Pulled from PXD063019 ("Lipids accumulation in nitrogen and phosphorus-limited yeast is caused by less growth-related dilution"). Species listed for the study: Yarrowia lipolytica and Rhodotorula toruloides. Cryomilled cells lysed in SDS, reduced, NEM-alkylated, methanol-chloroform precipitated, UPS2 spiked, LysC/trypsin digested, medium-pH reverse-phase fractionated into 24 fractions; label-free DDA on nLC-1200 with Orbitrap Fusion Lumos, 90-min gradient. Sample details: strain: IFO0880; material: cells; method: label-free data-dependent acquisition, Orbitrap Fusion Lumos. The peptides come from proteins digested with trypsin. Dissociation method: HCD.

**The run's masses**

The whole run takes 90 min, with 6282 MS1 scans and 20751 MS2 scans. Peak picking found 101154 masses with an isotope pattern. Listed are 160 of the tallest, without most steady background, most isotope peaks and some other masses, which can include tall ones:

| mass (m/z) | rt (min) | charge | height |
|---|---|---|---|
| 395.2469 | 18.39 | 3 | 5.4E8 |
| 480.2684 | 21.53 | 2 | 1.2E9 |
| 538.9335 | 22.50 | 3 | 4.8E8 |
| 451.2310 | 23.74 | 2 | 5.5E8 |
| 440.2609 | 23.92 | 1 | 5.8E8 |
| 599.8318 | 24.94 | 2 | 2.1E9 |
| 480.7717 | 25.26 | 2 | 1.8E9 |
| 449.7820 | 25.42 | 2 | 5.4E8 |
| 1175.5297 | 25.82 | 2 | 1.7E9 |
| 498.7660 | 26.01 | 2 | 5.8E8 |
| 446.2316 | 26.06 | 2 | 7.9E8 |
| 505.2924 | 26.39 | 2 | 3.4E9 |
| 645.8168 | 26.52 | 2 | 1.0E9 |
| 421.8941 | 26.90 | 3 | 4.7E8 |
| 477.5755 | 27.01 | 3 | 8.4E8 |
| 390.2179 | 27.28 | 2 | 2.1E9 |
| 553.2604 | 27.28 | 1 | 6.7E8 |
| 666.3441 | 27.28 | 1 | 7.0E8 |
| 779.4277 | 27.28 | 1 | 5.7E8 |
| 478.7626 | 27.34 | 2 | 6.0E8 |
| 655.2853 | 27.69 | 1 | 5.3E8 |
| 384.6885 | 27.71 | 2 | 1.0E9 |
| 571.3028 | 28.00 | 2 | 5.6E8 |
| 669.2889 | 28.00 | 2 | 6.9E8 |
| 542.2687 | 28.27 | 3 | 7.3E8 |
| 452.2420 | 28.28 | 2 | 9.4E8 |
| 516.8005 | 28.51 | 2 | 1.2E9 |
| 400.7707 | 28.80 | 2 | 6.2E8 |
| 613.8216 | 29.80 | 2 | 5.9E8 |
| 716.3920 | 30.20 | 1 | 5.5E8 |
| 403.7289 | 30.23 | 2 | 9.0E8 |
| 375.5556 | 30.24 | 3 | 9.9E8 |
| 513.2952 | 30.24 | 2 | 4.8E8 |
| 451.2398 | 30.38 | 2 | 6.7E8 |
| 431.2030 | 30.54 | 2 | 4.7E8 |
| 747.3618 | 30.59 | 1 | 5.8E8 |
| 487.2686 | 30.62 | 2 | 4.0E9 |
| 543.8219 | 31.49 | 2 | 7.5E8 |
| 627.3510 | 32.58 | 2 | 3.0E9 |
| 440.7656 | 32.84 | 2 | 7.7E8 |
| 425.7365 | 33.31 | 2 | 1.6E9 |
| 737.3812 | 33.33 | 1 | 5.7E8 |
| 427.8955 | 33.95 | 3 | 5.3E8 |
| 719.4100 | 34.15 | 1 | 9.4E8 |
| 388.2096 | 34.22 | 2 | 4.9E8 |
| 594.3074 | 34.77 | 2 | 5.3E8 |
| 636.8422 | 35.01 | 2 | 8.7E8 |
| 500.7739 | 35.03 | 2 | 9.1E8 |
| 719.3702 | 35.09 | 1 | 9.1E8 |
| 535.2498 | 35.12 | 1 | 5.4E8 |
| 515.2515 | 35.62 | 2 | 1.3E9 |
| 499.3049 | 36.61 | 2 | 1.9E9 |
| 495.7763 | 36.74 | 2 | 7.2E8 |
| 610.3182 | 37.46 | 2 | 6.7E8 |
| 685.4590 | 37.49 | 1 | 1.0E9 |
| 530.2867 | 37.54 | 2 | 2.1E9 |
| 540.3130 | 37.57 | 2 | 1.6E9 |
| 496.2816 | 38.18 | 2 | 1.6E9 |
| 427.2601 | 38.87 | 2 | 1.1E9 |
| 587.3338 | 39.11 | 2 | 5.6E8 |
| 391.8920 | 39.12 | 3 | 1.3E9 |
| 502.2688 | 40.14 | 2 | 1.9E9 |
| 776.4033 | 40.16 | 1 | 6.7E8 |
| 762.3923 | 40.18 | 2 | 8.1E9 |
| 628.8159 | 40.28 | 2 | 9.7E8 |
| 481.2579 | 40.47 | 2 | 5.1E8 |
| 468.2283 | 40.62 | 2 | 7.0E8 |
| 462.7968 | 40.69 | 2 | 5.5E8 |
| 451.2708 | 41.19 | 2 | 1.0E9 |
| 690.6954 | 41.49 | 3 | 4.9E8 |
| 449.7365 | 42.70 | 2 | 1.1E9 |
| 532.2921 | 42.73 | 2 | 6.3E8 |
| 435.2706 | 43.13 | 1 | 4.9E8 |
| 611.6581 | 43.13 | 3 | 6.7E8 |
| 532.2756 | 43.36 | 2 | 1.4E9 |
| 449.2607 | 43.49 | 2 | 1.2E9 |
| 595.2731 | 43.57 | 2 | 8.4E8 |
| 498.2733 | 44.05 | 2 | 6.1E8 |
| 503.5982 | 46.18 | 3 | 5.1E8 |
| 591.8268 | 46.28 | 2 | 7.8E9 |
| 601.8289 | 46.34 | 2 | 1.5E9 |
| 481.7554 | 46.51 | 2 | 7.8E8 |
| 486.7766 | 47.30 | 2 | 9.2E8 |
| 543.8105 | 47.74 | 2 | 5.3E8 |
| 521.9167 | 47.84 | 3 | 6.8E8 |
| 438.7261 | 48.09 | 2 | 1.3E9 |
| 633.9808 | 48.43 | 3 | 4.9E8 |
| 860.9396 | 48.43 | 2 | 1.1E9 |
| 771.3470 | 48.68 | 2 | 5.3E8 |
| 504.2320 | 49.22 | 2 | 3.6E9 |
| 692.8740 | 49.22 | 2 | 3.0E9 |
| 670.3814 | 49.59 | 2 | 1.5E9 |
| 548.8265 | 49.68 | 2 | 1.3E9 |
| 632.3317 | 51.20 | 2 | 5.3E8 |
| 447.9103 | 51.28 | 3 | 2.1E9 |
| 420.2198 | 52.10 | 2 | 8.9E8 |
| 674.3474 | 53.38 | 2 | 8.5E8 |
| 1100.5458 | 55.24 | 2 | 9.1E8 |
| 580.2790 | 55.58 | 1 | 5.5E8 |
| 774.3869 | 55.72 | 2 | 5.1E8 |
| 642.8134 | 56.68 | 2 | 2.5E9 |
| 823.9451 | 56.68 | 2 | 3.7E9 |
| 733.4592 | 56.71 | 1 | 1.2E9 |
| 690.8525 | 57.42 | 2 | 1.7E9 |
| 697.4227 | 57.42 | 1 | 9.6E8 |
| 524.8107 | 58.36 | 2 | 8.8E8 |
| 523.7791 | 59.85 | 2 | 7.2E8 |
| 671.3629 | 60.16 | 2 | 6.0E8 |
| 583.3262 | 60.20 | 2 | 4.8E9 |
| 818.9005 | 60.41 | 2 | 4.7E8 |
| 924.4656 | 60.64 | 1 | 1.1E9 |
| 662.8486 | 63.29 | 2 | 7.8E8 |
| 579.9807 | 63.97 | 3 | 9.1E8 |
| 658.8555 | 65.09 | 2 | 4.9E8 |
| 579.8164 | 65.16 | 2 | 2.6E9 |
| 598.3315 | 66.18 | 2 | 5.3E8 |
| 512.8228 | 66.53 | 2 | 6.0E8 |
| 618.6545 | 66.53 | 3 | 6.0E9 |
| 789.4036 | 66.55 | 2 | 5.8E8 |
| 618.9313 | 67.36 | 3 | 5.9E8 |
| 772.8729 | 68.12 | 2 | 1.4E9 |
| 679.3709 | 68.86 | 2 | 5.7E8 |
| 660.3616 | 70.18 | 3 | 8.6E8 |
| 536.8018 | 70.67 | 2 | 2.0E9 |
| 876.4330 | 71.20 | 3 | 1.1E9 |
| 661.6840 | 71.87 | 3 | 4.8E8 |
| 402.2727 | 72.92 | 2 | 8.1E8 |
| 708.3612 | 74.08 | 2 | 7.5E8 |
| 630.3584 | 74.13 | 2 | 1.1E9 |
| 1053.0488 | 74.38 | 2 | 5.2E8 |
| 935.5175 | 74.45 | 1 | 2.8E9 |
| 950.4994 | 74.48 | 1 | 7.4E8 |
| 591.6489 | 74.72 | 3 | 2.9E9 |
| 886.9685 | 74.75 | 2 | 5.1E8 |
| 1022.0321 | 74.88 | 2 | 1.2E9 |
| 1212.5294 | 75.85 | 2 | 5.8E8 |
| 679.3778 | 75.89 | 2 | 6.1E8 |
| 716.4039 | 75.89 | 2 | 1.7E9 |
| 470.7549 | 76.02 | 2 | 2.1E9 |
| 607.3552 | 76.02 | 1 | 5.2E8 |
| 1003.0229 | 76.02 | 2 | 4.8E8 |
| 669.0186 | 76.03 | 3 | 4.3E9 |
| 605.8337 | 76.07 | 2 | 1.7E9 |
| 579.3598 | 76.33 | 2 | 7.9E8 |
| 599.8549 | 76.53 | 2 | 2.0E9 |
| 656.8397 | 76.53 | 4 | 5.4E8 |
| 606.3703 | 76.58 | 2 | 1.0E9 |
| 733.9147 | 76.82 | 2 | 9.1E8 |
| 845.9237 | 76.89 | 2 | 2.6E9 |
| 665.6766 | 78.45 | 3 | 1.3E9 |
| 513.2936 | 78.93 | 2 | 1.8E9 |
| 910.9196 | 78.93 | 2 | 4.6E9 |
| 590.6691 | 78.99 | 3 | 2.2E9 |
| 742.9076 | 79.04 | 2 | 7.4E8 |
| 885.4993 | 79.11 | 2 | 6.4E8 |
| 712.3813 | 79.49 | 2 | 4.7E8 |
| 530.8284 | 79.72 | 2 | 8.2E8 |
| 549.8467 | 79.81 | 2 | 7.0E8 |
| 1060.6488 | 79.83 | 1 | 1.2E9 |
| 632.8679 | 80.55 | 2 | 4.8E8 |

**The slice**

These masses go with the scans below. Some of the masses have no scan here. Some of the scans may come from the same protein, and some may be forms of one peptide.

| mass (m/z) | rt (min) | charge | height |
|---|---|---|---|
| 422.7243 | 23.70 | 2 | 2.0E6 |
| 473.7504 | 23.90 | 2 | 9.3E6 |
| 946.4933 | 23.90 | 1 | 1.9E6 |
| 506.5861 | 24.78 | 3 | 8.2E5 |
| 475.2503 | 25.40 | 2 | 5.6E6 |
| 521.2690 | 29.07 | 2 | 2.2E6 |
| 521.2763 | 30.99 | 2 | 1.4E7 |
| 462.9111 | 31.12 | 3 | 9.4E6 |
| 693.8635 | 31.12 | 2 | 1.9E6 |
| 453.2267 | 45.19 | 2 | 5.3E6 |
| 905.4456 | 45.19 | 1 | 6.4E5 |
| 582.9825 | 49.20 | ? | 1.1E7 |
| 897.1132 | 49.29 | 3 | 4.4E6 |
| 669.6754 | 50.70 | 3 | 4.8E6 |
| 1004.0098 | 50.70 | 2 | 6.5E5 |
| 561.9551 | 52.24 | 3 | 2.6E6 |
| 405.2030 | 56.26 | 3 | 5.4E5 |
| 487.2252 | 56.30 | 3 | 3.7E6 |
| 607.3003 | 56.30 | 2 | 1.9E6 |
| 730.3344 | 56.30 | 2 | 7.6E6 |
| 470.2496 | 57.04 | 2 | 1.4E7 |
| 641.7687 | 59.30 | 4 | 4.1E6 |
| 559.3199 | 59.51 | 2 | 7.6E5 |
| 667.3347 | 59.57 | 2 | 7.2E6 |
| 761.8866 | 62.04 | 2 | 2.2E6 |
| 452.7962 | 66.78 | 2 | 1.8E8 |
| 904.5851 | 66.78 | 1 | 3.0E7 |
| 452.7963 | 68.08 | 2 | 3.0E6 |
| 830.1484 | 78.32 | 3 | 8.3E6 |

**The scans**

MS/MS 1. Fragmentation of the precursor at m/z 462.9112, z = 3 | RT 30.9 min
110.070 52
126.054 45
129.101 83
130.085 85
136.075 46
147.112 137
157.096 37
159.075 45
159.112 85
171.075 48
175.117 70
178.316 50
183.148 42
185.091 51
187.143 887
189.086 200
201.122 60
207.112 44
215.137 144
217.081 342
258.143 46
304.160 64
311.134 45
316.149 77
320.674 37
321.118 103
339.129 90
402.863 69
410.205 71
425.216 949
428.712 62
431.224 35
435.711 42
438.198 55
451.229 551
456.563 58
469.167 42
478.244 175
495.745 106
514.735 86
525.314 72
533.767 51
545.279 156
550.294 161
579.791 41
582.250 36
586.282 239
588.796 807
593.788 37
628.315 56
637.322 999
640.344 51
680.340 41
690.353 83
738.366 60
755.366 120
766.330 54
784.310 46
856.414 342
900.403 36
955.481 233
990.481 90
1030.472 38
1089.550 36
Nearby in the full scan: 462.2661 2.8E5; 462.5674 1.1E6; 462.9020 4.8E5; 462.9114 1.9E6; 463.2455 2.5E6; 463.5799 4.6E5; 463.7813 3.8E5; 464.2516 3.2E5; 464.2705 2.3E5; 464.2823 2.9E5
Interpretation: LPSVESERDQVK (0.95)
Protein: Uncharacterized protein (AAT19DRAFT_13996, A0A2T0AAD6)
Ions assigned:
110.070 52 ?
126.054 45 ?
129.101 83 y1-H2O
130.085 85 y1-NH3
136.075 46 ?
147.112 137 y1
157.096 37 ?
159.075 45 ?
159.112 85 ?
171.075 48 ?
175.117 70 ?
178.316 50 ?
183.148 42 a2
185.091 51 ?
187.143 887 ?
189.086 200 ?
201.122 60 ?
207.112 44 ?
215.137 144 ?
217.081 342 ?
258.143 46 ?
304.160 64 ?
311.134 45 ?
316.149 77 internal SVE
320.674 37 ?
321.118 103 ?
339.129 90 ?
402.863 69 ?
410.205 71 ?
425.216 949 y11 3+
428.712 62 ?
431.224 35 y7 2+
435.711 42 ?
438.198 55 ?
451.229 551 ?
456.563 58 ?
469.167 42 ?
478.244 175 ?
495.745 106 y8 2+
514.735 86 ?
525.314 72 ?
533.767 51 ?
545.279 156 y9 2+
550.294 161 ?
579.791 41 y10-H2O 2+
582.250 36 ?
586.282 239 ?
588.796 807 y10 2+
593.788 37 ?
628.315 56 y11-H2O 2+
637.322 999 y11 2+
640.344 51 ?
680.340 41 ?
690.353 83 ?
738.366 60 ?
755.366 120 ?
766.330 54 ?
784.310 46 ?
856.414 342 ?
900.403 36 ?
955.481 233 ?
990.481 90 y8
1030.472 38 ?
1089.550 36 y9

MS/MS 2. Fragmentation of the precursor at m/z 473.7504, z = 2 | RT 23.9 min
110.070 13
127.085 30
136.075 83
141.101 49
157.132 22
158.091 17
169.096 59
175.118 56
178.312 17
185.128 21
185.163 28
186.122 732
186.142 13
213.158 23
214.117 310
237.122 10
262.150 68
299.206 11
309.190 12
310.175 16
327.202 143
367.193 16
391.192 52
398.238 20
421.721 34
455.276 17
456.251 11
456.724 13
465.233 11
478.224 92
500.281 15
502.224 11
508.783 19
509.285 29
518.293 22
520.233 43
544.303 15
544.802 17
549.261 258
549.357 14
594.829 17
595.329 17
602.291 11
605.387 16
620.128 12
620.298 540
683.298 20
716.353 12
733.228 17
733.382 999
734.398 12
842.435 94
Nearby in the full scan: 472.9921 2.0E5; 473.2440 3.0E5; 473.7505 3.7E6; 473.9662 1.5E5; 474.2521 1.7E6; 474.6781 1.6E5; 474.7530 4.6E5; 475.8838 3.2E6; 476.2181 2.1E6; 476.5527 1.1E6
Interpretation: NVLAASESR (0.99)
Protein: Uncharacterized protein (AAT19DRAFT_13996, A0A2T0AAD6)
Ions assigned:
110.070 13 ?
127.085 30 ?
136.075 83 ?
141.101 49 ?
157.132 22 internal LA-CO
158.091 17 y1-NH3
169.096 59 ?
175.118 56 y1
178.312 17 ?
185.128 21 internal LA
185.163 28 internal VL-CO
186.122 732 a2
186.142 13 ?
213.158 23 internal VL
214.117 310 b2
237.122 10 ?
262.150 68 y2
299.206 11 a3
309.190 12 b3-H2O
310.175 16 b3-NH3
327.202 143 b3
367.193 16 y7 2+
391.192 52 y3
398.238 20 b4
421.721 34 ?
455.276 17 ?
456.251 11 ?
456.724 13 ?
465.233 11 prec-NH3 2+
478.224 92 y4
500.281 15 ?
502.224 11 ?
508.783 19 ?
509.285 29 ?
518.293 22 ?
520.233 43 ?
544.303 15 ?
544.802 17 ?
549.261 258 y5
549.357 14 ?
594.829 17 ?
595.329 17 ?
602.291 11 y6-H2O
605.387 16 ?
620.128 12 ?
620.298 540 y6
683.298 20 ?
716.353 12 y7-NH3
733.228 17 ?
733.382 999 y7
734.398 12 ?
842.435 94 ?

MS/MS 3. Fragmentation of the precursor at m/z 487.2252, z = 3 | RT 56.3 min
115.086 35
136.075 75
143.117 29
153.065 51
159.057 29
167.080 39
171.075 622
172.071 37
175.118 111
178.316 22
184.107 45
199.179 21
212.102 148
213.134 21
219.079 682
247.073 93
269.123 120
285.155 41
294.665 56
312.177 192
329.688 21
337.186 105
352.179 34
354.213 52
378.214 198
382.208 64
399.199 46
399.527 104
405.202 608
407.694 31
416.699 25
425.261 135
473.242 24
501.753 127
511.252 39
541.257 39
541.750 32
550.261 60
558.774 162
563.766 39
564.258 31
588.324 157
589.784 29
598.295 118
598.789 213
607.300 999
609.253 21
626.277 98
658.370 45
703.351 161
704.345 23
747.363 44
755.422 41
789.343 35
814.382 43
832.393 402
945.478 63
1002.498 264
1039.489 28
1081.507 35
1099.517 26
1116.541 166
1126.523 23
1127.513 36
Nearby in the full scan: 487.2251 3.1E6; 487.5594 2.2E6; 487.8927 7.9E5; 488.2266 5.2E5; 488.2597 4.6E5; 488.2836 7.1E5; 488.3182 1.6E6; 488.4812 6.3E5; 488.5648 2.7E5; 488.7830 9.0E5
Interpretation: DMPNGIEDYIHR (0.99)
Protein: RNA helicase (FGENESH: predicted gene_14.60, A0A0K3CLW6)
Ions assigned:
115.086 35 ?
136.075 75 Y immonium
143.117 29 ?
153.065 51 ?
159.057 29 ?
167.080 39 ?
171.075 622 ?
172.071 37 internal NG
175.118 111 y1
178.316 22 ?
184.107 45 internal PN-CO
199.179 21 ?
212.102 148 internal PN
213.134 21 y3 2+
219.079 682 a2
247.073 93 b2
269.123 120 internal PNG
285.155 41 internal NGI
294.665 56 y4 2+
312.177 192 y2
329.688 21 ?
337.186 105 ?
352.179 34 y5 2+
354.213 52 ?
378.214 198 ?
382.208 64 internal PNGI
399.199 46 ?
399.527 104 ?
405.202 608 y10 3+
407.694 31 y6-H2O 2+
416.699 25 y6 2+
425.261 135 y3
473.242 24 y7 2+
501.753 127 y8 2+
511.252 39 internal PNGIE
541.257 39 ?
541.750 32 ?
550.261 60 y9-NH3 2+
558.774 162 y9 2+
563.766 39 ?
564.258 31 ?
588.324 157 y4
589.784 29 ?
598.295 118 y10-H2O 2+
598.789 213 y10-NH3 2+
607.300 999 y10 2+
609.253 21 ?
626.277 98 internal PNGIED
658.370 45 ?
703.351 161 y5
704.345 23 ?
747.363 44 ?
755.422 41 ?
789.343 35 ?
814.382 43 y6-H2O
832.393 402 y6
945.478 63 y7
1002.498 264 y8
1039.489 28 ?
1081.507 35 ?
1099.517 26 y9-NH3
1116.541 166 y9
1126.523 23 ?
1127.513 36 ?

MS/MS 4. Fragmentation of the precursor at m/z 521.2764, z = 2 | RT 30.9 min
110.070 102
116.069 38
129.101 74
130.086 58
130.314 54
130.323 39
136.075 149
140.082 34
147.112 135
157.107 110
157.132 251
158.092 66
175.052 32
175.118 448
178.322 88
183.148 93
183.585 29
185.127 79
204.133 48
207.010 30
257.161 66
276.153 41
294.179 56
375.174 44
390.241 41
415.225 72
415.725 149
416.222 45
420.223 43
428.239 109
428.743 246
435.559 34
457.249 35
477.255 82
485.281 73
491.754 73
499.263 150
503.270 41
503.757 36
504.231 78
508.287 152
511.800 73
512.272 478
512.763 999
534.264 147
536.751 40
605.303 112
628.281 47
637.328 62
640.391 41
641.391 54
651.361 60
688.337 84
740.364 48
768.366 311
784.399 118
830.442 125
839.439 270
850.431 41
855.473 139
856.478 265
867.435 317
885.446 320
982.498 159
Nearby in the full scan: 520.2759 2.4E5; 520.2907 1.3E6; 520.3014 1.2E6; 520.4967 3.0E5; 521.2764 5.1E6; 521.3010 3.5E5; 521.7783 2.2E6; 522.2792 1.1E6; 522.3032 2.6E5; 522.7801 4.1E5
Interpretation: RTFEAYVR (0.99)
Protein: BY PROTMAP: gi|647402510|emb|CDR48743.1| RHTO0S20e00408g1_1 [Rhodosporidium toruloides] (FGENESH: predicted gene_15.14, A0A0K3CQA9)
Ions assigned:
110.070 102 ?
116.069 38 ?
129.101 74 ?
130.086 58 ?
130.314 54 ?
130.323 39 ?
136.075 149 Y immonium
140.082 34 ?
147.112 135 ?
157.107 110 y1-H2O
157.132 251 ?
158.092 66 y1-NH3
175.052 32 ?
175.118 448 y1
178.322 88 ?
183.148 93 ?
183.585 29 ?
185.127 79 ?
204.133 48 ?
207.010 30 ?
257.161 66 y2-NH3
276.153 41 ?
294.179 56 ?
375.174 44 ?
390.241 41 ?
415.225 72 ?
415.725 149 ?
416.222 45 ?
420.223 43 y3-NH3
428.239 109 ?
428.743 246 ?
435.559 34 ?
457.249 35 ?
477.255 82 ?
485.281 73 ?
491.754 73 ?
499.263 150 ?
503.270 41 ?
503.757 36 ?
504.231 78 ?
508.287 152 y4
511.800 73 ?
512.272 478 prec-H2O 2+
512.763 999 prec-NH3 2+
534.264 147 b4
536.751 40 ?
605.303 112 b5
628.281 47 ?
637.328 62 y5
640.391 41 ?
641.391 54 ?
651.361 60 ?
688.337 84 ?
740.364 48 ?
768.366 311 b6
784.399 118 y6
830.442 125 ?
839.439 270 a7
850.431 41 ?
855.473 139 ?
856.478 265 ?
867.435 317 b7
885.446 320 y7
982.498 159 ?

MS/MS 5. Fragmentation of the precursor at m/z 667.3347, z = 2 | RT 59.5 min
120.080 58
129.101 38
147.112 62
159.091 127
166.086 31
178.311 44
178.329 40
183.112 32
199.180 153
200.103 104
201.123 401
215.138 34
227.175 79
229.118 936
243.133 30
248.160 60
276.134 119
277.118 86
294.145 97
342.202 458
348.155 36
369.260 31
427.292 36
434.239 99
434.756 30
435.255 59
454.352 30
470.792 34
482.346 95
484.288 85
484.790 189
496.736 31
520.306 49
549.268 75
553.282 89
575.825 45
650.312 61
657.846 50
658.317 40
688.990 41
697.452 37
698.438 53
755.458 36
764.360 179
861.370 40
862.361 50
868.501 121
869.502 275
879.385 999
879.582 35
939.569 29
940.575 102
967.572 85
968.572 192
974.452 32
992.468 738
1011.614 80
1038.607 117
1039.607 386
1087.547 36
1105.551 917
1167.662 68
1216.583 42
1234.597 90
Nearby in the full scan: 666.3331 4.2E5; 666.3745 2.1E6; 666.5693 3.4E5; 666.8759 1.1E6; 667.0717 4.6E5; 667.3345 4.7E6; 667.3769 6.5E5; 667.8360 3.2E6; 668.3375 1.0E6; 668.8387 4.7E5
Interpretation: VELIDNTDWTK (0.99)
Protein: BY PROTMAP: gi|342321265|gb|EGU13199.1| Proteophosphoglycan ppg4 [Rhodotorula glutinis ATCC 204091] (FGENESH: predicted gene_9.430, A0A0K3CJV9)
Ions assigned:
120.080 58 ?
129.101 38 y1-H2O
147.112 62 y1
159.091 127 W immonium
166.086 31 ?
178.311 44 ?
178.329 40 ?
183.112 32 ?
199.180 153 internal LI-CO
200.103 104 ?
201.123 401 a2
215.138 34 internal EL-CO
227.175 79 internal LI
229.118 936 b2
243.133 30 internal EL
248.160 60 y2
276.134 119 ?
277.118 86 ?
294.145 97 ?
342.202 458 b3
348.155 36 ?
369.260 31 ?
427.292 36 ?
434.239 99 y3
434.756 30 ?
435.255 59 ?
454.352 30 ?
470.792 34 ?
482.346 95 ?
484.288 85 ?
484.790 189 ?
496.736 31 y8 2+
520.306 49 ?
549.268 75 y4
553.282 89 y9 2+
575.825 45 ?
650.312 61 y5
657.846 50 ?
658.317 40 ?
688.990 41 ?
697.452 37 ?
698.438 53 ?
755.458 36 ?
764.360 179 y6
861.370 40 y7-H2O
862.361 50 y7-NH3
868.501 121 ?
869.502 275 ?
879.385 999 y7
879.582 35 ?
939.569 29 ?
940.575 102 ?
967.572 85 ?
968.572 192 ?
974.452 32 y8-H2O
992.468 738 y8
1011.614 80 ?
1038.607 117 ?
1039.607 386 ?
1087.547 36 y9-H2O
1105.551 917 y9
1167.662 68 ?
1216.583 42 y10-H2O
1234.597 90 y10

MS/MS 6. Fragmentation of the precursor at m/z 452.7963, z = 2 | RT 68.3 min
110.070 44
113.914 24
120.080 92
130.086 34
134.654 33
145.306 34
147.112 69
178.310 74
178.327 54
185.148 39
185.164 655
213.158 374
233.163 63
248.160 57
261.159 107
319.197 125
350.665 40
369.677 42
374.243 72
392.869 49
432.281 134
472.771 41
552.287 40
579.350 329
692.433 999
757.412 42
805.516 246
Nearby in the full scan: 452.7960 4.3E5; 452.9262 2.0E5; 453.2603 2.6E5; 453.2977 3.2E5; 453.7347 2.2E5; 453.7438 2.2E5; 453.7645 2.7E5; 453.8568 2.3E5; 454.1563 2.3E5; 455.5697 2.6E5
Interpretation: VLIFIATK (0.99)
Protein: RNA helicase (FGENESH: predicted gene_14.60, A0A0K3CLW6)
Ions assigned:
110.070 44 ?
113.914 24 ?
120.080 92 F immonium
130.086 34 y1-NH3
134.654 33 ?
145.306 34 ?
147.112 69 y1
178.310 74 ?
178.327 54 ?
185.148 39 ?
185.164 655 a2
213.158 374 b2
233.163 63 internal IF-CO
248.160 57 y2
261.159 107 internal IF
319.197 125 y3
350.665 40 ?
369.677 42 ?
374.243 72 internal LIF
392.869 49 ?
432.281 134 y4
472.771 41 ?
552.287 40 ?
579.350 329 y5
692.433 999 y6
757.412 42 ?
805.516 246 y7

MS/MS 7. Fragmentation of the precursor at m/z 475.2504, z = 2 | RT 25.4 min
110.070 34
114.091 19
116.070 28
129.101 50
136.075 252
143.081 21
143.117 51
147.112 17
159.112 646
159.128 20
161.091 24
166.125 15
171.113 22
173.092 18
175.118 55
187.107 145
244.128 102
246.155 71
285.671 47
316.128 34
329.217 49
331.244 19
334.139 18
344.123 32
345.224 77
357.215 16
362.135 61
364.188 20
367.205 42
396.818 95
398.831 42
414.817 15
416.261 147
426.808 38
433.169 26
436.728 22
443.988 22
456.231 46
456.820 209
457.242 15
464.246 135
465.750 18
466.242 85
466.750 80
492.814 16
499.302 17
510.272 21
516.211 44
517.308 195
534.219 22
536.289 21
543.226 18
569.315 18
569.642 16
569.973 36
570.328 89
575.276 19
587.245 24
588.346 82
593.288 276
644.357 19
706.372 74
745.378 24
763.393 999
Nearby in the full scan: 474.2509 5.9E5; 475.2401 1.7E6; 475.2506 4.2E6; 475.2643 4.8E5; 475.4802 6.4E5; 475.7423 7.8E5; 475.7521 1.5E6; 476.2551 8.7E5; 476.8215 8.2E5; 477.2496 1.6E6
Interpretation: SVGLETTSR (0.99)
Protein: Uncharacterized protein (AAT19DRAFT_13996, A0A2T0AAD6)
Ions assigned:
110.070 34 ?
114.091 19 ?
116.070 28 ?
129.101 50 ?
136.075 252 ?
143.081 21 ?
143.117 51 internal GL-CO
147.112 17 ?
159.112 646 a2
159.128 20 ?
161.091 24 ?
166.125 15 ?
171.113 22 internal GL
173.092 18 ?
175.118 55 y1
187.107 145 b2
244.128 102 b3
246.155 71 ?
285.671 47 ?
316.128 34 ?
329.217 49 a4
331.244 19 ?
334.139 18 ?
344.123 32 ?
345.224 77 ?
357.215 16 b4
362.135 61 ?
364.188 20 ?
367.205 42 ?
396.818 95 ?
398.831 42 ?
414.817 15 ?
416.261 147 ?
426.808 38 ?
433.169 26 ?
436.728 22 ?
443.988 22 ?
456.231 46 ?
456.820 209 ?
457.242 15 ?
464.246 135 y4
465.750 18 ?
466.242 85 prec-H2O 2+
466.750 80 ?
492.814 16 ?
499.302 17 ?
510.272 21 ?
516.211 44 ?
517.308 195 ?
534.219 22 ?
536.289 21 ?
543.226 18 ?
569.315 18 ?
569.642 16 ?
569.973 36 ?
570.328 89 ?
575.276 19 y5-H2O
587.245 24 ?
588.346 82 ?
593.288 276 y5
644.357 19 ?
706.372 74 y6
745.378 24 y7-H2O
763.393 999 y7

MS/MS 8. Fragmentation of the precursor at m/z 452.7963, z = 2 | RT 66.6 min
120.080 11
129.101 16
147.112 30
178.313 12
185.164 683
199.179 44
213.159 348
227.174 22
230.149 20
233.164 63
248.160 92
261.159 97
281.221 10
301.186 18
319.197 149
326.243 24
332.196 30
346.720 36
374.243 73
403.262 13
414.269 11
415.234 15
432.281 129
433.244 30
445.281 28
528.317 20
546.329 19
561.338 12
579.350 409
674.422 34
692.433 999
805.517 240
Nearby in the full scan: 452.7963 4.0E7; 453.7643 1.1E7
The same precursor as scan 6, but 2 min earlier. Recurring here: scan 6's b2, y1, y2, y3, y4, y5, y6 and y7.
Interpretation: VLIFIATK (0.99)
Protein: RNA helicase (FGENESH: predicted gene_14.60, A0A0K3CLW6)
Ions assigned:
120.080 11 F immonium
129.101 16 y1-H2O
147.112 30 y1
178.313 12 ?
185.164 683 a2
199.179 44 internal LI-CO
213.159 348 b2
227.174 22 internal LI
230.149 20 y2-H2O
233.164 63 internal IF-CO
248.160 92 y2
261.159 97 internal IF
281.221 10 ?
301.186 18 y3-H2O
319.197 149 y3
326.243 24 b3
332.196 30 internal FIA
346.720 36 y6 2+
374.243 73 internal LIF
403.262 13 y7 2+
414.269 11 y4-H2O
415.234 15 ?
432.281 129 y4
433.244 30 internal FIAT
445.281 28 internal IFIA
528.317 20 ?
546.329 19 ?
561.338 12 y5-H2O
579.350 409 y5
674.422 34 y6-H2O
692.433 999 y6
805.517 240 y7

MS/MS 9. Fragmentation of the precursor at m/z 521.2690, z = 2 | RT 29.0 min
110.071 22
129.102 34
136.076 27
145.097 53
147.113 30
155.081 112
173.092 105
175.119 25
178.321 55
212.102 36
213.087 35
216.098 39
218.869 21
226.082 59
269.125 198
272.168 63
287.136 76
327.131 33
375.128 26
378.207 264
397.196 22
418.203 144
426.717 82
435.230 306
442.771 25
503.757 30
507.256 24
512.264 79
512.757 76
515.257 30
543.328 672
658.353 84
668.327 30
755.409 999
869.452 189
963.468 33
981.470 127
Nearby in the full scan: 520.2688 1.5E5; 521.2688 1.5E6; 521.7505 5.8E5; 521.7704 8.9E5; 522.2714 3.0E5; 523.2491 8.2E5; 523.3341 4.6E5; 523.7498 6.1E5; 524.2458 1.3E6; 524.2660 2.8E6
Interpretation: ATNPDPASLR (0.99)
Protein: type I protein arginine methyltransferase (FGENESH: predicted gene_11.285, A0A0K3CLV8)
Ions assigned:
110.071 22 ?
129.102 34 ?
136.076 27 ?
145.097 53 a2
147.113 30 ?
155.081 112 b2-H2O
173.092 105 b2
175.119 25 y1
178.321 55 ?
212.102 36 internal NP
213.087 35 internal PD
216.098 39 internal TN
218.869 21 ?
226.082 59 ?
269.125 198 b3-H2O
272.168 63 y5 2+
287.136 76 b3
327.131 33 internal NPD
375.128 26 ?
378.207 264 y7 2+
397.196 22 ?
418.203 144 ?
426.717 82 y8-NH3 2+
435.230 306 y8 2+
442.771 25 ?
503.757 30 ?
507.256 24 ?
512.264 79 prec-H2O 2+
512.757 76 prec-NH3 2+
515.257 30 ?
543.328 672 y5
658.353 84 y6
668.327 30 ?
755.409 999 y7
869.452 189 y8
963.468 33 ?
981.470 127 ?

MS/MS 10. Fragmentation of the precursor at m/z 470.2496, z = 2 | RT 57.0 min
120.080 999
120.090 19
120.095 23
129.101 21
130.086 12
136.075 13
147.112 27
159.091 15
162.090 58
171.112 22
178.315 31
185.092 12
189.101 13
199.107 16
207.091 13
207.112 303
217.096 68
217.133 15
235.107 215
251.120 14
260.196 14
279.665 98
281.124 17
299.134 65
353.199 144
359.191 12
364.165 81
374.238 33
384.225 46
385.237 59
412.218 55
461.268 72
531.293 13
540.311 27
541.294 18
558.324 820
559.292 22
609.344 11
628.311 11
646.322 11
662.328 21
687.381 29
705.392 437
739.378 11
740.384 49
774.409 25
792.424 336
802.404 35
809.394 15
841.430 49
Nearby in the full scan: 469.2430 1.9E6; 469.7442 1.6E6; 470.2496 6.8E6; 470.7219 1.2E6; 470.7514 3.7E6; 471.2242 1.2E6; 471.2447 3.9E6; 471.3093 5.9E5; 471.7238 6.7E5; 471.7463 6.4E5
Interpretation: FSFPSNLK (0.99)
Protein: BY PROTMAP: gi|342321265|gb|EGU13199.1| Proteophosphoglycan ppg4 [Rhodotorula glutinis ATCC 204091] (FGENESH: predicted gene_9.430, A0A0K3CJV9)
Ions assigned:
120.080 999 F immonium
120.090 19 ?
120.095 23 ?
129.101 21 y1-H2O
130.086 12 y1-NH3
136.075 13 ?
147.112 27 y1
159.091 15 ?
162.090 58 ?
171.112 22 ?
178.315 31 ?
185.092 12 internal PS
189.101 13 ?
199.107 16 ?
207.091 13 ?
207.112 303 a2
217.096 68 b2-H2O
217.133 15 ?
235.107 215 b2
251.120 14 ?
260.196 14 y2
279.665 98 y5 2+
281.124 17 internal PSN-H2O
299.134 65 internal PSN
353.199 144 y6 2+
359.191 12 ?
364.165 81 b3-H2O
374.238 33 y3
384.225 46 ?
385.237 59 ?
412.218 55 internal PSNL
461.268 72 y4
531.293 13 ?
540.311 27 y5-H2O
541.294 18 y5-NH3
558.324 820 y5
559.292 22 ?
609.344 11 ?
628.311 11 ?
646.322 11 ?
662.328 21 ?
687.381 29 y6-H2O
705.392 437 y6
739.378 11 ?
740.384 49 ?
774.409 25 y7-H2O
792.424 336 y7
802.404 35 ?
809.394 15 ?
841.430 49 ?

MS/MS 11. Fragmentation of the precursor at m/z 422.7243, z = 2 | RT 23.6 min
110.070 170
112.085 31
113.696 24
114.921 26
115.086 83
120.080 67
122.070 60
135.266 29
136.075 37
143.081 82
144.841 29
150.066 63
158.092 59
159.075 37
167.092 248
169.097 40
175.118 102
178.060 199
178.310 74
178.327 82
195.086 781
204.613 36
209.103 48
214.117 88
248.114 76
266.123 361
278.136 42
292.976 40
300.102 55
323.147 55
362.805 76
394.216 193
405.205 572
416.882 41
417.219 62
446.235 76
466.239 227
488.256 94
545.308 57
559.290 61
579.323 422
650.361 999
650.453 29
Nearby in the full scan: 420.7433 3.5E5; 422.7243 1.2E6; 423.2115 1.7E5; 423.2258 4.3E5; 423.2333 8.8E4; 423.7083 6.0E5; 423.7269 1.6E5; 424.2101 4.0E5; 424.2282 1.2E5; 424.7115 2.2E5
Interpretation: GHALGSFR (0.99)
Protein: BY PROTMAP: gi|472585740|gb|EMS23291.1| MFS transporter, tetracycline transporter [Rhodosporidium toruloides NP11] (FGENESH: predicted gene_14.223, A0A0K3CQ64)
Ions assigned:
110.070 170 H immonium
112.085 31 R-NH3 immonium
113.696 24 ?
114.921 26 ?
115.086 83 ?
120.080 67 F immonium
122.070 60 ?
135.266 29 ?
136.075 37 ?
143.081 82 ?
144.841 29 ?
150.066 63 ?
158.092 59 y1-NH3
159.075 37 ?
167.092 248 a2
169.097 40 ?
175.118 102 y1
178.060 199 ?
178.310 74 ?
178.327 82 ?
195.086 781 b2
204.613 36 ?
209.103 48 internal HA
214.117 88 ?
248.114 76 b3-H2O
266.123 361 b3
278.136 42 ?
292.976 40 ?
300.102 55 ?
323.147 55 ?
362.805 76 ?
394.216 193 y7 2+
405.205 572 ?
416.882 41 ?
417.219 62 ?
446.235 76 ?
466.239 227 y4
488.256 94 ?
545.308 57 ?
559.290 61 ?
579.323 422 y5
650.361 999 y6
650.453 29 ?

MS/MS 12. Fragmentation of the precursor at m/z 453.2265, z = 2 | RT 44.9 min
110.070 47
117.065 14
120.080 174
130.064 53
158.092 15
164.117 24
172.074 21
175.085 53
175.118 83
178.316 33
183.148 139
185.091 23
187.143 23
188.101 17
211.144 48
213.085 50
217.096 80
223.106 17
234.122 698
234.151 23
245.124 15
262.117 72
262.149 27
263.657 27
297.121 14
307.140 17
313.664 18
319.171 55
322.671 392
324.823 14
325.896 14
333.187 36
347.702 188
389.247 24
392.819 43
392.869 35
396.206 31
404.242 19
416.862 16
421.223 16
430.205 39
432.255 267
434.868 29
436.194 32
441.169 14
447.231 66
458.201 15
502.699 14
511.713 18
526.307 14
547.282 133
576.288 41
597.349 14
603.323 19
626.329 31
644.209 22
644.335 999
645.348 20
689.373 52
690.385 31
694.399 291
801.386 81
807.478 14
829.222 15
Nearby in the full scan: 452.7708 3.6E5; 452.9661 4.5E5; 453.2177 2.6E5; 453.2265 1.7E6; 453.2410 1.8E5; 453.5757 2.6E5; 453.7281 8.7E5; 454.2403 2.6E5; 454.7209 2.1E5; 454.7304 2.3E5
Interpretation: NFPDLGSR (0.99)
Protein: BY PROTMAP: gi|647402510|emb|CDR48743.1| RHTO0S20e00408g1_1 [Rhodosporidium toruloides] (FGENESH: predicted gene_15.14, A0A0K3CQA9)
Ions assigned:
110.070 47 ?
117.065 14 ?
120.080 174 F immonium
130.064 53 ?
158.092 15 y1-NH3
164.117 24 ?
172.074 21 ?
175.085 53 ?
175.118 83 y1
178.316 33 ?
183.148 139 ?
185.091 23 internal PD-CO
187.143 23 ?
188.101 17 ?
211.144 48 ?
213.085 50 internal PD
217.096 80 ?
223.106 17 ?
234.122 698 a2
234.151 23 ?
245.124 15 y2-NH3
262.117 72 b2
262.149 27 y2
263.657 27 ?
297.121 14 ?
307.140 17 ?
313.664 18 y6-H2O 2+
319.171 55 y3
322.671 392 y6 2+
324.823 14 ?
325.896 14 ?
333.187 36 ?
347.702 188 ?
389.247 24 ?
392.819 43 ?
392.869 35 ?
396.206 31 y7 2+
404.242 19 ?
416.862 16 ?
421.223 16 ?
430.205 39 ?
432.255 267 y4
434.868 29 ?
436.194 32 ?
441.169 14 ?
447.231 66 ?
458.201 15 ?
502.699 14 ?
511.713 18 ?
526.307 14 ?
547.282 133 y5
576.288 41 ?
597.349 14 ?
603.323 19 ?
626.329 31 y6-H2O
644.209 22 ?
644.335 999 y6
645.348 20 ?
689.373 52 ?
690.385 31 ?
694.399 291 ?
801.386 81 ?
807.478 14 ?
829.222 15 ?

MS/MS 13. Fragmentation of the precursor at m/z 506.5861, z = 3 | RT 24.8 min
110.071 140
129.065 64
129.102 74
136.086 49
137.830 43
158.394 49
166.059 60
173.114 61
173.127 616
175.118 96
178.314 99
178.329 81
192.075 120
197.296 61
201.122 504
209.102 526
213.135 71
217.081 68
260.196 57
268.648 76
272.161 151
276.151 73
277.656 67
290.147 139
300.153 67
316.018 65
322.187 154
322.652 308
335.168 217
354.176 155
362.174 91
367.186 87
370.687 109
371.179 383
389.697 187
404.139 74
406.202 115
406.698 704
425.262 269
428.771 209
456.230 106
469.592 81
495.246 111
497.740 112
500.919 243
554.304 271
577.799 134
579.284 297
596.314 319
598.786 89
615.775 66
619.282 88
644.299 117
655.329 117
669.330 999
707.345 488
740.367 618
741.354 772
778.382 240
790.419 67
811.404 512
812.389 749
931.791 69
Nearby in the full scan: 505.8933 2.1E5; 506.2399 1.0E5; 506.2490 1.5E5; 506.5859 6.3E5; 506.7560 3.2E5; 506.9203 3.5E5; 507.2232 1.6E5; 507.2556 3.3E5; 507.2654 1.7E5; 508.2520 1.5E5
Interpretation: AHLADAQAAN(deam)EHLR (0.99)
Protein: type I protein arginine methyltransferase (FGENESH: predicted gene_11.285, A0A0K3CLV8)
Ions assigned:
110.071 140 H immonium
129.065 64 ?
129.102 74 ?
136.086 49 ?
137.830 43 ?
158.394 49 ?
166.059 60 ?
173.114 61 ?
173.127 616 ?
175.118 96 y1
178.314 99 ?
178.329 81 ?
192.075 120 ?
197.296 61 ?
201.122 504 ?
209.102 526 b2
213.135 71 y3 2+
217.081 68 ?
260.196 57 ?
268.648 76 y4-H2O 2+
272.161 151 ?
276.151 73 ?
277.656 67 y4 2+
290.147 139 b6 2+
300.153 67 internal LAD
316.018 65 ?
322.187 154 b3
322.652 308 ?
335.168 217 y5 2+
354.176 155 b7 2+
362.174 91 y6-NH3 2+
367.186 87 ?
370.687 109 y6 2+
371.179 383 ?
389.697 187 b8 2+
404.139 74 ?
406.202 115 y7 2+
406.698 704 ?
425.262 269 y3
428.771 209 ?
456.230 106 ?
469.592 81 ?
495.246 111 ?
497.740 112 ?
500.919 243 ?
554.304 271 y4
577.799 134 ?
579.284 297 b6
596.314 319 ?
598.786 89 y11 2+
615.775 66 b12 2+
619.282 88 ?
644.299 117 ?
655.329 117 y12 2+
669.330 999 y5
707.345 488 b7
740.367 618 y6
741.354 772 ?
778.382 240 b8
790.419 67 ?
811.404 512 y7
812.389 749 ?
931.791 69 ?

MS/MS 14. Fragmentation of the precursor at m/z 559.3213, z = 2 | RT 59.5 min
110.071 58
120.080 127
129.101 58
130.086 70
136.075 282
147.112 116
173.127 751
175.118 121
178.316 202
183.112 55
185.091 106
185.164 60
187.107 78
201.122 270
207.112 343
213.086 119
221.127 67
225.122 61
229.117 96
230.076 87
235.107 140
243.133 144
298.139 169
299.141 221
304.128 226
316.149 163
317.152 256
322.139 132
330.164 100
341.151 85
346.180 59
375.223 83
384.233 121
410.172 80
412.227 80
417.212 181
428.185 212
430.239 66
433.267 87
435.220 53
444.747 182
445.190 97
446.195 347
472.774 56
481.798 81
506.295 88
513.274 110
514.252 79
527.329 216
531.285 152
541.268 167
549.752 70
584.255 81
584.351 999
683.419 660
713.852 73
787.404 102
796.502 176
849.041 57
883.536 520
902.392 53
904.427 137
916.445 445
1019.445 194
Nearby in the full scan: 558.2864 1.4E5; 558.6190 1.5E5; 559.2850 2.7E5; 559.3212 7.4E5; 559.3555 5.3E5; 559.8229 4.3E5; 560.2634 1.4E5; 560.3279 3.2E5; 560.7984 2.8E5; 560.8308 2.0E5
Interpretation: AYSLVGPLAAR (0.99)
Protein: BY PROTMAP: gi|472586373|gb|EMS23901.1| protein of glucose/ribitol dehydrogenase family [Rhodosporidium toruloides NP11] gi|647397539|emb|CDR40634.1| RHTO0S05e05666g1_1 [Rhodosporidium toruloides] (FGENESH: predicted gene_12.91, A0A0K3CNL9)
Ions assigned:
110.071 58 ?
120.080 127 ?
129.101 58 ?
130.086 70 ?
136.075 282 Y immonium
147.112 116 ?
173.127 751 ?
175.118 121 y1
178.316 202 ?
183.112 55 ?
185.091 106 ?
185.164 60 ?
187.107 78 ?
201.122 270 ?
207.112 343 a2
213.086 119 ?
221.127 67 ?
225.122 61 ?
229.117 96 ?
230.076 87 ?
235.107 140 b2
243.133 144 ?
298.139 169 ?
299.141 221 ?
304.128 226 b3-H2O
316.149 163 ?
317.152 256 ?
322.139 132 b3
330.164 100 ?
341.151 85 ?
346.180 59 ?
375.223 83 ?
384.233 121 ?
410.172 80 ?
412.227 80 ?
417.212 181 b4-H2O
428.185 212 ?
430.239 66 ?
433.267 87 y9-H2O 2+
435.220 53 b4
444.747 182 ?
445.190 97 ?
446.195 347 ?
472.774 56 ?
481.798 81 ?
506.295 88 ?
513.274 110 ?
514.252 79 ?
527.329 216 y5
531.285 152 ?
541.268 167 ?
549.752 70 ?
584.255 81 ?
584.351 999 y6
683.419 660 y7
713.852 73 ?
787.404 102 ?
796.502 176 y8
849.041 57 ?
883.536 520 y9
902.392 53 ?
904.427 137 ?
916.445 445 ?
1019.445 194 ?

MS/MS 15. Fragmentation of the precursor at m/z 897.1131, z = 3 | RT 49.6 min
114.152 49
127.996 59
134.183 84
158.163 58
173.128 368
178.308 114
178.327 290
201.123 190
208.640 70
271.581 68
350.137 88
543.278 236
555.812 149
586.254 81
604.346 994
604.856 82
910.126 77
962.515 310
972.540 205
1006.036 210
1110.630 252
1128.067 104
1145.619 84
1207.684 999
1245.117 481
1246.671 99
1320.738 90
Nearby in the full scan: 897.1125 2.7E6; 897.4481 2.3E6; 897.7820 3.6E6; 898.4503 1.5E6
Interpretation: TVSFDESPSSSSSALPPATTAPRPTAK (0.90)
Protein: Thioredoxin-like fold domain-containing protein (FGENESH: predicted gene_1.324, A0A0K3C6I0)
Ions assigned:
114.152 49 ?
127.996 59 ?
134.183 84 ?
158.163 58 ?
173.128 368 a2
178.308 114 ?
178.327 290 ?
201.123 190 b2
208.640 70 ?
271.581 68 ?
350.137 88 internal SFD
543.278 236 ?
555.812 149 ?
586.254 81 ?
604.346 994 y12 2+
604.856 82 ?
910.126 77 ?
962.515 310 y20 2+
972.540 205 ?
1006.036 210 y21 2+
1110.630 252 y11
1128.067 104 y23 2+
1145.619 84 ?
1207.684 999 y12
1245.117 481 y25 2+
1246.671 99 ?
1320.738 90 ?

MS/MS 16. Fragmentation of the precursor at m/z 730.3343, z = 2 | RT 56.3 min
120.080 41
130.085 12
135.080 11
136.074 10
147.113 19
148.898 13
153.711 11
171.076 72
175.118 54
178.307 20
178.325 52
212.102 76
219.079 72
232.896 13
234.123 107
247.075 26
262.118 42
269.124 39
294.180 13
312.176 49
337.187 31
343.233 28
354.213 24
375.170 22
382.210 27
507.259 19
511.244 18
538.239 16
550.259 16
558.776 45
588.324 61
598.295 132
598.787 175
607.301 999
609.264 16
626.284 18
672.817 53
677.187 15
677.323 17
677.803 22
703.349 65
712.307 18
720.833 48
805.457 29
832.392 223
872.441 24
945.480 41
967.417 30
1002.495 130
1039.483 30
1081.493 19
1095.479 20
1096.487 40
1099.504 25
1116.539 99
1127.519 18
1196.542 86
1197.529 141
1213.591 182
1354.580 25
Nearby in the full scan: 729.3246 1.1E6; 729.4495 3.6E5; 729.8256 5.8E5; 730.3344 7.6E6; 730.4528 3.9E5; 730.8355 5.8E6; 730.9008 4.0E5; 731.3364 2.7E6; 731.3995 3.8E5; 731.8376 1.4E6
Same neutral mass as scan 3, at another charge and at about the same time. The peaks in common include that scan's y4, y5, y6, y7, y8, y9, y9 2+ and y10 2+.
Interpretation: DMPNGIEDYIHR (0.99)
Protein: RNA helicase (FGENESH: predicted gene_14.60, A0A0K3CLW6)
Ions assigned:
120.080 41 ?
130.085 12 ?
135.080 11 ?
136.074 10 Y immonium
147.113 19 ?
148.898 13 ?
153.711 11 ?
171.076 72 ?
175.118 54 y1
178.307 20 ?
178.325 52 ?
212.102 76 internal PN
219.079 72 a2
232.896 13 ?
234.123 107 ?
247.075 26 b2
262.118 42 ?
269.124 39 internal PNG
294.180 13 ?
312.176 49 y2
337.187 31 ?
343.233 28 ?
354.213 24 ?
375.170 22 ?
382.210 27 internal PNGI
507.259 19 ?
511.244 18 ?
538.239 16 ?
550.259 16 y9-NH3 2+
558.776 45 y9 2+
588.324 61 y4
598.295 132 y10-H2O 2+
598.787 175 y10-NH3 2+
607.301 999 y10 2+
609.264 16 ?
626.284 18 ?
672.817 53 y11 2+
677.187 15 ?
677.323 17 ?
677.803 22 ?
703.349 65 y5
712.307 18 ?
720.833 48 ?
805.457 29 ?
832.392 223 y6
872.441 24 ?
945.480 41 y7
967.417 30 ?
1002.495 130 y8
1039.483 30 ?
1081.493 19 ?
1095.479 20 ?
1096.487 40 ?
1099.504 25 y9-NH3
1116.539 99 y9
1127.519 18 ?
1196.542 86 ?
1197.529 141 ?
1213.591 182 y10
1354.580 25 ?

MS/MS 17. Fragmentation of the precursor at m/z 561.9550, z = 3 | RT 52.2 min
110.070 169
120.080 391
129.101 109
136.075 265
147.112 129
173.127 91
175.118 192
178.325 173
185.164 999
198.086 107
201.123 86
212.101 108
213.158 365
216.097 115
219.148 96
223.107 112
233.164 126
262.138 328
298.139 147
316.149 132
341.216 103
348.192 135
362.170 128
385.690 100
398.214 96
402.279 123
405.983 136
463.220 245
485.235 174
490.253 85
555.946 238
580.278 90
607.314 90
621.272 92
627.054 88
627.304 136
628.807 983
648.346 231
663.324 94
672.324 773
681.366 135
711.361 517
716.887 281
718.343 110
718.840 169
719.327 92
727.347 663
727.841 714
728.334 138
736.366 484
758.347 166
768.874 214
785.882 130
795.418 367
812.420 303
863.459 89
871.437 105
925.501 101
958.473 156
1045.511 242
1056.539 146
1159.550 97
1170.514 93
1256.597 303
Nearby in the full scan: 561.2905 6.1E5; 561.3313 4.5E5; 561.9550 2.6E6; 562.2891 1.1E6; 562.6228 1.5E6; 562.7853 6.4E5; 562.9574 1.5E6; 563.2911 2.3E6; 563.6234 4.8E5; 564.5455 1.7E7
Interpretation: no reliable match

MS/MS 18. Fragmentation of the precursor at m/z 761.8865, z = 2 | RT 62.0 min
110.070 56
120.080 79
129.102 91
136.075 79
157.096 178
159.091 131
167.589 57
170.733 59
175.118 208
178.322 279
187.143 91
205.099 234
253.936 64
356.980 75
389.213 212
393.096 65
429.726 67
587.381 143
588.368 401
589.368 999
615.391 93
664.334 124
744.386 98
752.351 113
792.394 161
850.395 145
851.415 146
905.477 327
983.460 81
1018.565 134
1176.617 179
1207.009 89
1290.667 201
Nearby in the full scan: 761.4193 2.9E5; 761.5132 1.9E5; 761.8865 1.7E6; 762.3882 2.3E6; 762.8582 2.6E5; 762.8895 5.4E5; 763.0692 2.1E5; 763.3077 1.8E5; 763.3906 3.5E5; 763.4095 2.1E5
Interpretation: TMNGTLLQQFGANK (0.99)
Protein: Breast carcinoma amplified sequence 2 (Rt10032_c07g3199, A0A511KFP3)
Ions assigned:
110.070 56 ?
120.080 79 F immonium
129.102 91 y1-H2O
136.075 79 ?
157.096 178 ?
159.091 131 ?
167.589 57 ?
170.733 59 ?
175.118 208 ?
178.322 279 ?
187.143 91 ?
205.099 234 a2
253.936 64 ?
356.980 75 ?
389.213 212 y4
393.096 65 ?
429.726 67 ?
587.381 143 ?
588.368 401 ?
589.368 999 ?
615.391 93 ?
664.334 124 y6
744.386 98 ?
752.351 113 ?
792.394 161 y7
850.395 145 ?
851.415 146 ?
905.477 327 y8
983.460 81 ?
1018.565 134 y9
1176.617 179 y11
1207.009 89 ?
1290.667 201 y12

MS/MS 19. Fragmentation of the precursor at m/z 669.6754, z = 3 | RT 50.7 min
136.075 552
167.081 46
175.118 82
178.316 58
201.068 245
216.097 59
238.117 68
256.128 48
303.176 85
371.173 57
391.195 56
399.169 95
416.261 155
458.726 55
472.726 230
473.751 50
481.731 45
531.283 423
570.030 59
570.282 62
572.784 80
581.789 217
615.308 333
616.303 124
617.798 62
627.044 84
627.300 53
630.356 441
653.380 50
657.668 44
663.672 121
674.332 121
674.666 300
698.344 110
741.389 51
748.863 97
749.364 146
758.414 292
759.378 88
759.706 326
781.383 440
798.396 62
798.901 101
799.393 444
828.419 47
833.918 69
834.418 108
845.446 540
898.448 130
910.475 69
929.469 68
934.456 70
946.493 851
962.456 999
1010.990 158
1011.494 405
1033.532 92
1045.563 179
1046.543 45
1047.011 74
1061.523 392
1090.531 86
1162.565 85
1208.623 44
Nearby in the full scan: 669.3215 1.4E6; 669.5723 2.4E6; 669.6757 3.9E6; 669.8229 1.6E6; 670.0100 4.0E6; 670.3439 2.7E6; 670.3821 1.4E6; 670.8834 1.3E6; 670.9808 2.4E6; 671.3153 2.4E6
Interpretation: RIETDPSYVTSQVDIQR (0.99)
Protein: BY PROTMAP: gi|342321265|gb|EGU13199.1| Proteophosphoglycan ppg4 [Rhodotorula glutinis ATCC 204091] (FGENESH: predicted gene_9.430, A0A0K3CJV9)
Ions assigned:
136.075 552 Y immonium
167.081 46 ?
175.118 82 y1
178.316 58 ?
201.068 245 ?
216.097 59 internal SQ
238.117 68 ?
256.128 48 ?
303.176 85 y2
371.173 57 ?
391.195 56 b7-H2O 2+
399.169 95 ?
416.261 155 y3
458.726 55 ?
472.726 230 b8-H2O 2+
473.751 50 y8 2+
481.731 45 b8 2+
531.283 423 y4
570.030 59 ?
570.282 62 ?
572.784 80 b10-H2O 2+
581.789 217 b10 2+
615.308 333 b5
616.303 124 b11-H2O 2+
617.798 62 ?
627.044 84 ?
627.300 53 ?
630.356 441 y5
653.380 50 ?
657.668 44 ?
663.672 121 prec-H2O 3+
674.332 121 ?
674.666 300 ?
698.344 110 ?
741.389 51 y6-NH3
748.863 97 ?
749.364 146 ?
758.414 292 y6
759.378 88 ?
759.706 326 ?
781.383 440 b7-H2O
798.396 62 ?
798.901 101 ?
799.393 444 b7
828.419 47 y7-NH3
833.918 69 ?
834.418 108 ?
845.446 540 y7
898.448 130 ?
910.475 69 ?
929.469 68 y8-NH3
934.456 70 a8
946.493 851 y8
962.456 999 b8
1010.990 158 ?
1011.494 405 ?
1033.532 92 a9
1045.563 179 y9
1046.543 45 ?
1047.011 74 ?
1061.523 392 b9
1090.531 86 ?
1162.565 85 b10
1208.623 44 y10

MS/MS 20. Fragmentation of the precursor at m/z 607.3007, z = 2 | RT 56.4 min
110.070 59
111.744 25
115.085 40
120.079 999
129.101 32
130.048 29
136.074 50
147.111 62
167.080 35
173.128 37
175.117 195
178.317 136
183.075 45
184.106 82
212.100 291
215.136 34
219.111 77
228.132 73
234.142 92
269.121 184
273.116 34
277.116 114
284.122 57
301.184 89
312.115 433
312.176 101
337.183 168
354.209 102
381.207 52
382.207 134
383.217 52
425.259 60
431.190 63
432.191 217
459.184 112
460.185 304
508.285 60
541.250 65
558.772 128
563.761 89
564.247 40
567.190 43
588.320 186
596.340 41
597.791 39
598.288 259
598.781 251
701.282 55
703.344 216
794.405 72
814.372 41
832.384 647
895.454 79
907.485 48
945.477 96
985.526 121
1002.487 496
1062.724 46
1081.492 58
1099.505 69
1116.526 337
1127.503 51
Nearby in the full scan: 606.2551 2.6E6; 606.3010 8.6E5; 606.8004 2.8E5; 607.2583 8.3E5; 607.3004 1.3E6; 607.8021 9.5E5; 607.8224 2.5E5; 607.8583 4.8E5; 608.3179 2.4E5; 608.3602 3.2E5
Compared with scan 3, this peptide measures about 246.07 Da lighter. The two peak together, so the shorter may have broken off the longer in the ion source. The peaks in common include that scan's y3, y4, y5, y6, y7, y8, y9 and y9 2+.
Interpretation: PNGIEDYIHR (0.99)
Protein: RNA helicase (FGENESH: predicted gene_14.60, A0A0K3CLW6)
Ions assigned:
110.070 59 H immonium
111.744 25 ?
115.085 40 ?
120.079 999 ?
129.101 32 ?
130.048 29 ?
136.074 50 Y immonium
147.111 62 ?
167.080 35 ?
173.128 37 ?
175.117 195 y1
178.317 136 ?
183.075 45 ?
184.106 82 a2
212.100 291 b2
215.136 34 ?
219.111 77 ?
228.132 73 ?
234.142 92 ?
269.121 184 b3
273.116 34 ?
277.116 114 ?
284.122 57 ?
301.184 89 ?
312.115 433 ?
312.176 101 y2
337.183 168 ?
354.209 102 a4
381.207 52 ?
382.207 134 b4
383.217 52 ?
425.259 60 y3
431.190 63 ?
432.191 217 ?
459.184 112 ?
460.185 304 ?
508.285 60 ?
541.250 65 ?
558.772 128 y9 2+
563.761 89 ?
564.247 40 ?
567.190 43 ?
588.320 186 y4
596.340 41 ?
597.791 39 ?
598.288 259 prec-H2O 2+
598.781 251 prec-NH3 2+
701.282 55 ?
703.344 216 y5
794.405 72 ?
814.372 41 y6-H2O
832.384 647 y6
895.454 79 ?
907.485 48 ?
945.477 96 y7
985.526 121 ?
1002.487 496 y8
1062.724 46 ?
1081.492 58 ?
1099.505 69 y9-NH3
1116.526 337 y9
1127.503 51 ?

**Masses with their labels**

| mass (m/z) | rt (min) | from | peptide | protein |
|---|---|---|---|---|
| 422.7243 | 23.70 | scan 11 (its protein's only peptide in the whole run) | GHALGSFR | BY PROTMAP: gi|472585740|gb|EMS23291.1| MFS transporter, tetracycline transporter [Rhodosporidium toruloides NP11] (A0A0K3CQ64) (rests on one peptide) |
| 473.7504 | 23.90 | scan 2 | NVLAASESR | Uncharacterized protein (A0A2T0AAD6) |
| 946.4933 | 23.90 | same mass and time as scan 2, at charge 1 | NVLAASESR | Uncharacterized protein (A0A2T0AAD6) |
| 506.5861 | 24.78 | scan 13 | AHLADAQAAN(deam)EHLR | type I protein arginine methyltransferase (A0A0K3CLV8) |
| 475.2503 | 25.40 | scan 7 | SVGLETTSR | Uncharacterized protein (A0A2T0AAD6) |
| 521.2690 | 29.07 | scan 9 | ATNPDPASLR | type I protein arginine methyltransferase (A0A0K3CLV8) |
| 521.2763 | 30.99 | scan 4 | RTFEAYVR | BY PROTMAP: gi|647402510|emb|CDR48743.1| RHTO0S20e00408g1_1 [Rhodosporidium toruloides] (A0A0K3CQA9) |
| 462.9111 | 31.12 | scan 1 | LPSVESERDQVK | Uncharacterized protein (A0A2T0AAD6) |
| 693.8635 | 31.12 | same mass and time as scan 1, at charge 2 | LPSVESERDQVK | Uncharacterized protein (A0A2T0AAD6) |
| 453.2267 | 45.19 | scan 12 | NFPDLGSR | BY PROTMAP: gi|647402510|emb|CDR48743.1| RHTO0S20e00408g1_1 [Rhodosporidium toruloides] (A0A0K3CQA9) |
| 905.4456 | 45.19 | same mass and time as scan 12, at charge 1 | NFPDLGSR | BY PROTMAP: gi|647402510|emb|CDR48743.1| RHTO0S20e00408g1_1 [Rhodosporidium toruloides] (A0A0K3CQA9) |
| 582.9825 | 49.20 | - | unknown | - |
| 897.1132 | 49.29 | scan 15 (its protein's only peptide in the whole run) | TVSFDESPSSSSSALPPATTAPRPTAK | Thioredoxin-like fold domain-containing protein (A0A0K3C6I0) (rests on one peptide) |
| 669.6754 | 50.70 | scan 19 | RIETDPSYVTSQVDIQR | BY PROTMAP: gi|342321265|gb|EGU13199.1| Proteophosphoglycan ppg4 [Rhodotorula glutinis ATCC 204091] (A0A0K3CJV9) |
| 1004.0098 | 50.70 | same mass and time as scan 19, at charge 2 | RIETDPSYVTSQVDIQR | BY PROTMAP: gi|342321265|gb|EGU13199.1| Proteophosphoglycan ppg4 [Rhodotorula glutinis ATCC 204091] (A0A0K3CJV9) |
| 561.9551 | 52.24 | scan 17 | unknown | - |
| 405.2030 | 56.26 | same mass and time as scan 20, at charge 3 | PNGIEDYIHR | RNA helicase (A0A0K3CLW6) |
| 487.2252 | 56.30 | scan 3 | DMPNGIEDYIHR | RNA helicase (A0A0K3CLW6) |
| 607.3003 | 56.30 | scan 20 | PNGIEDYIHR | RNA helicase (A0A0K3CLW6) |
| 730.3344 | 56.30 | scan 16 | DMPNGIEDYIHR | RNA helicase (A0A0K3CLW6) |
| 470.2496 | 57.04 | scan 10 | FSFPSNLK | BY PROTMAP: gi|342321265|gb|EGU13199.1| Proteophosphoglycan ppg4 [Rhodotorula glutinis ATCC 204091] (A0A0K3CJV9) |
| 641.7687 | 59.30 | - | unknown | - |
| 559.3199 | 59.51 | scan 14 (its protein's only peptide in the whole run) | AYSLVGPLAAR | BY PROTMAP: gi|472586373|gb|EMS23901.1| protein of glucose/ribitol dehydrogenase family [Rhodosporidium toruloides NP11] gi|647397539|emb|CDR40634.1| RHTO0S05e05666g1_1 [Rhodosporidium toruloides] (A0A0K3CNL9) (rests on one peptide) |
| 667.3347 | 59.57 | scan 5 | VELIDNTDWTK | BY PROTMAP: gi|342321265|gb|EGU13199.1| Proteophosphoglycan ppg4 [Rhodotorula glutinis ATCC 204091] (A0A0K3CJV9) |
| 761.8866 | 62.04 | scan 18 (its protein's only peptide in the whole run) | TMNGTLLQQFGANK | Breast carcinoma amplified sequence 2 (A0A511KFP3) (rests on one peptide) |
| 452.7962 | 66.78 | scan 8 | VLIFIATK | RNA helicase (A0A0K3CLW6) |
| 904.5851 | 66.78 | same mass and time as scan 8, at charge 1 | VLIFIATK | RNA helicase (A0A0K3CLW6) |
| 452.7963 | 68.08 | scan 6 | VLIFIATK | RNA helicase (A0A0K3CLW6) |
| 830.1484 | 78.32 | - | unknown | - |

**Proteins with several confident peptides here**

- Scans 1, 2 and 7: 3 peptides of Uncharacterized protein (AAT19DRAFT_13996, A0A2T0AAD6). These scans cover residues 800-811, 843-851 and 1075-1083 of its 1822 residues.
- Scans 3, 6, 8, 16 and 20: 3 peptides of RNA helicase (FGENESH: predicted gene_14.60, A0A0K3CLW6). These scans cover residues 370-377 and 443-454 of its 556 residues.
- Scans 4 and 12: 2 peptides of BY PROTMAP: gi|647402510|emb|CDR48743.1| RHTO0S20e00408g1_1 [Rhodosporidium toruloides] (FGENESH: predicted gene_15.14, A0A0K3CQA9). These scans cover residues 845-852 and 946-953 of its 974 residues.
- Scans 5, 10 and 19: 3 peptides of BY PROTMAP: gi|342321265|gb|EGU13199.1| Proteophosphoglycan ppg4 [Rhodotorula glutinis ATCC 204091] (FGENESH: predicted gene_9.430, A0A0K3CJV9). These scans cover residues 1275-1291, 1357-1364 and 1423-1433 of its 1806 residues.
- Scans 9 and 13: 2 peptides of type I protein arginine methyltransferase (FGENESH: predicted gene_11.285, A0A0K3CLV8). These scans cover residues 76-85 and 160-173 of its 568 residues.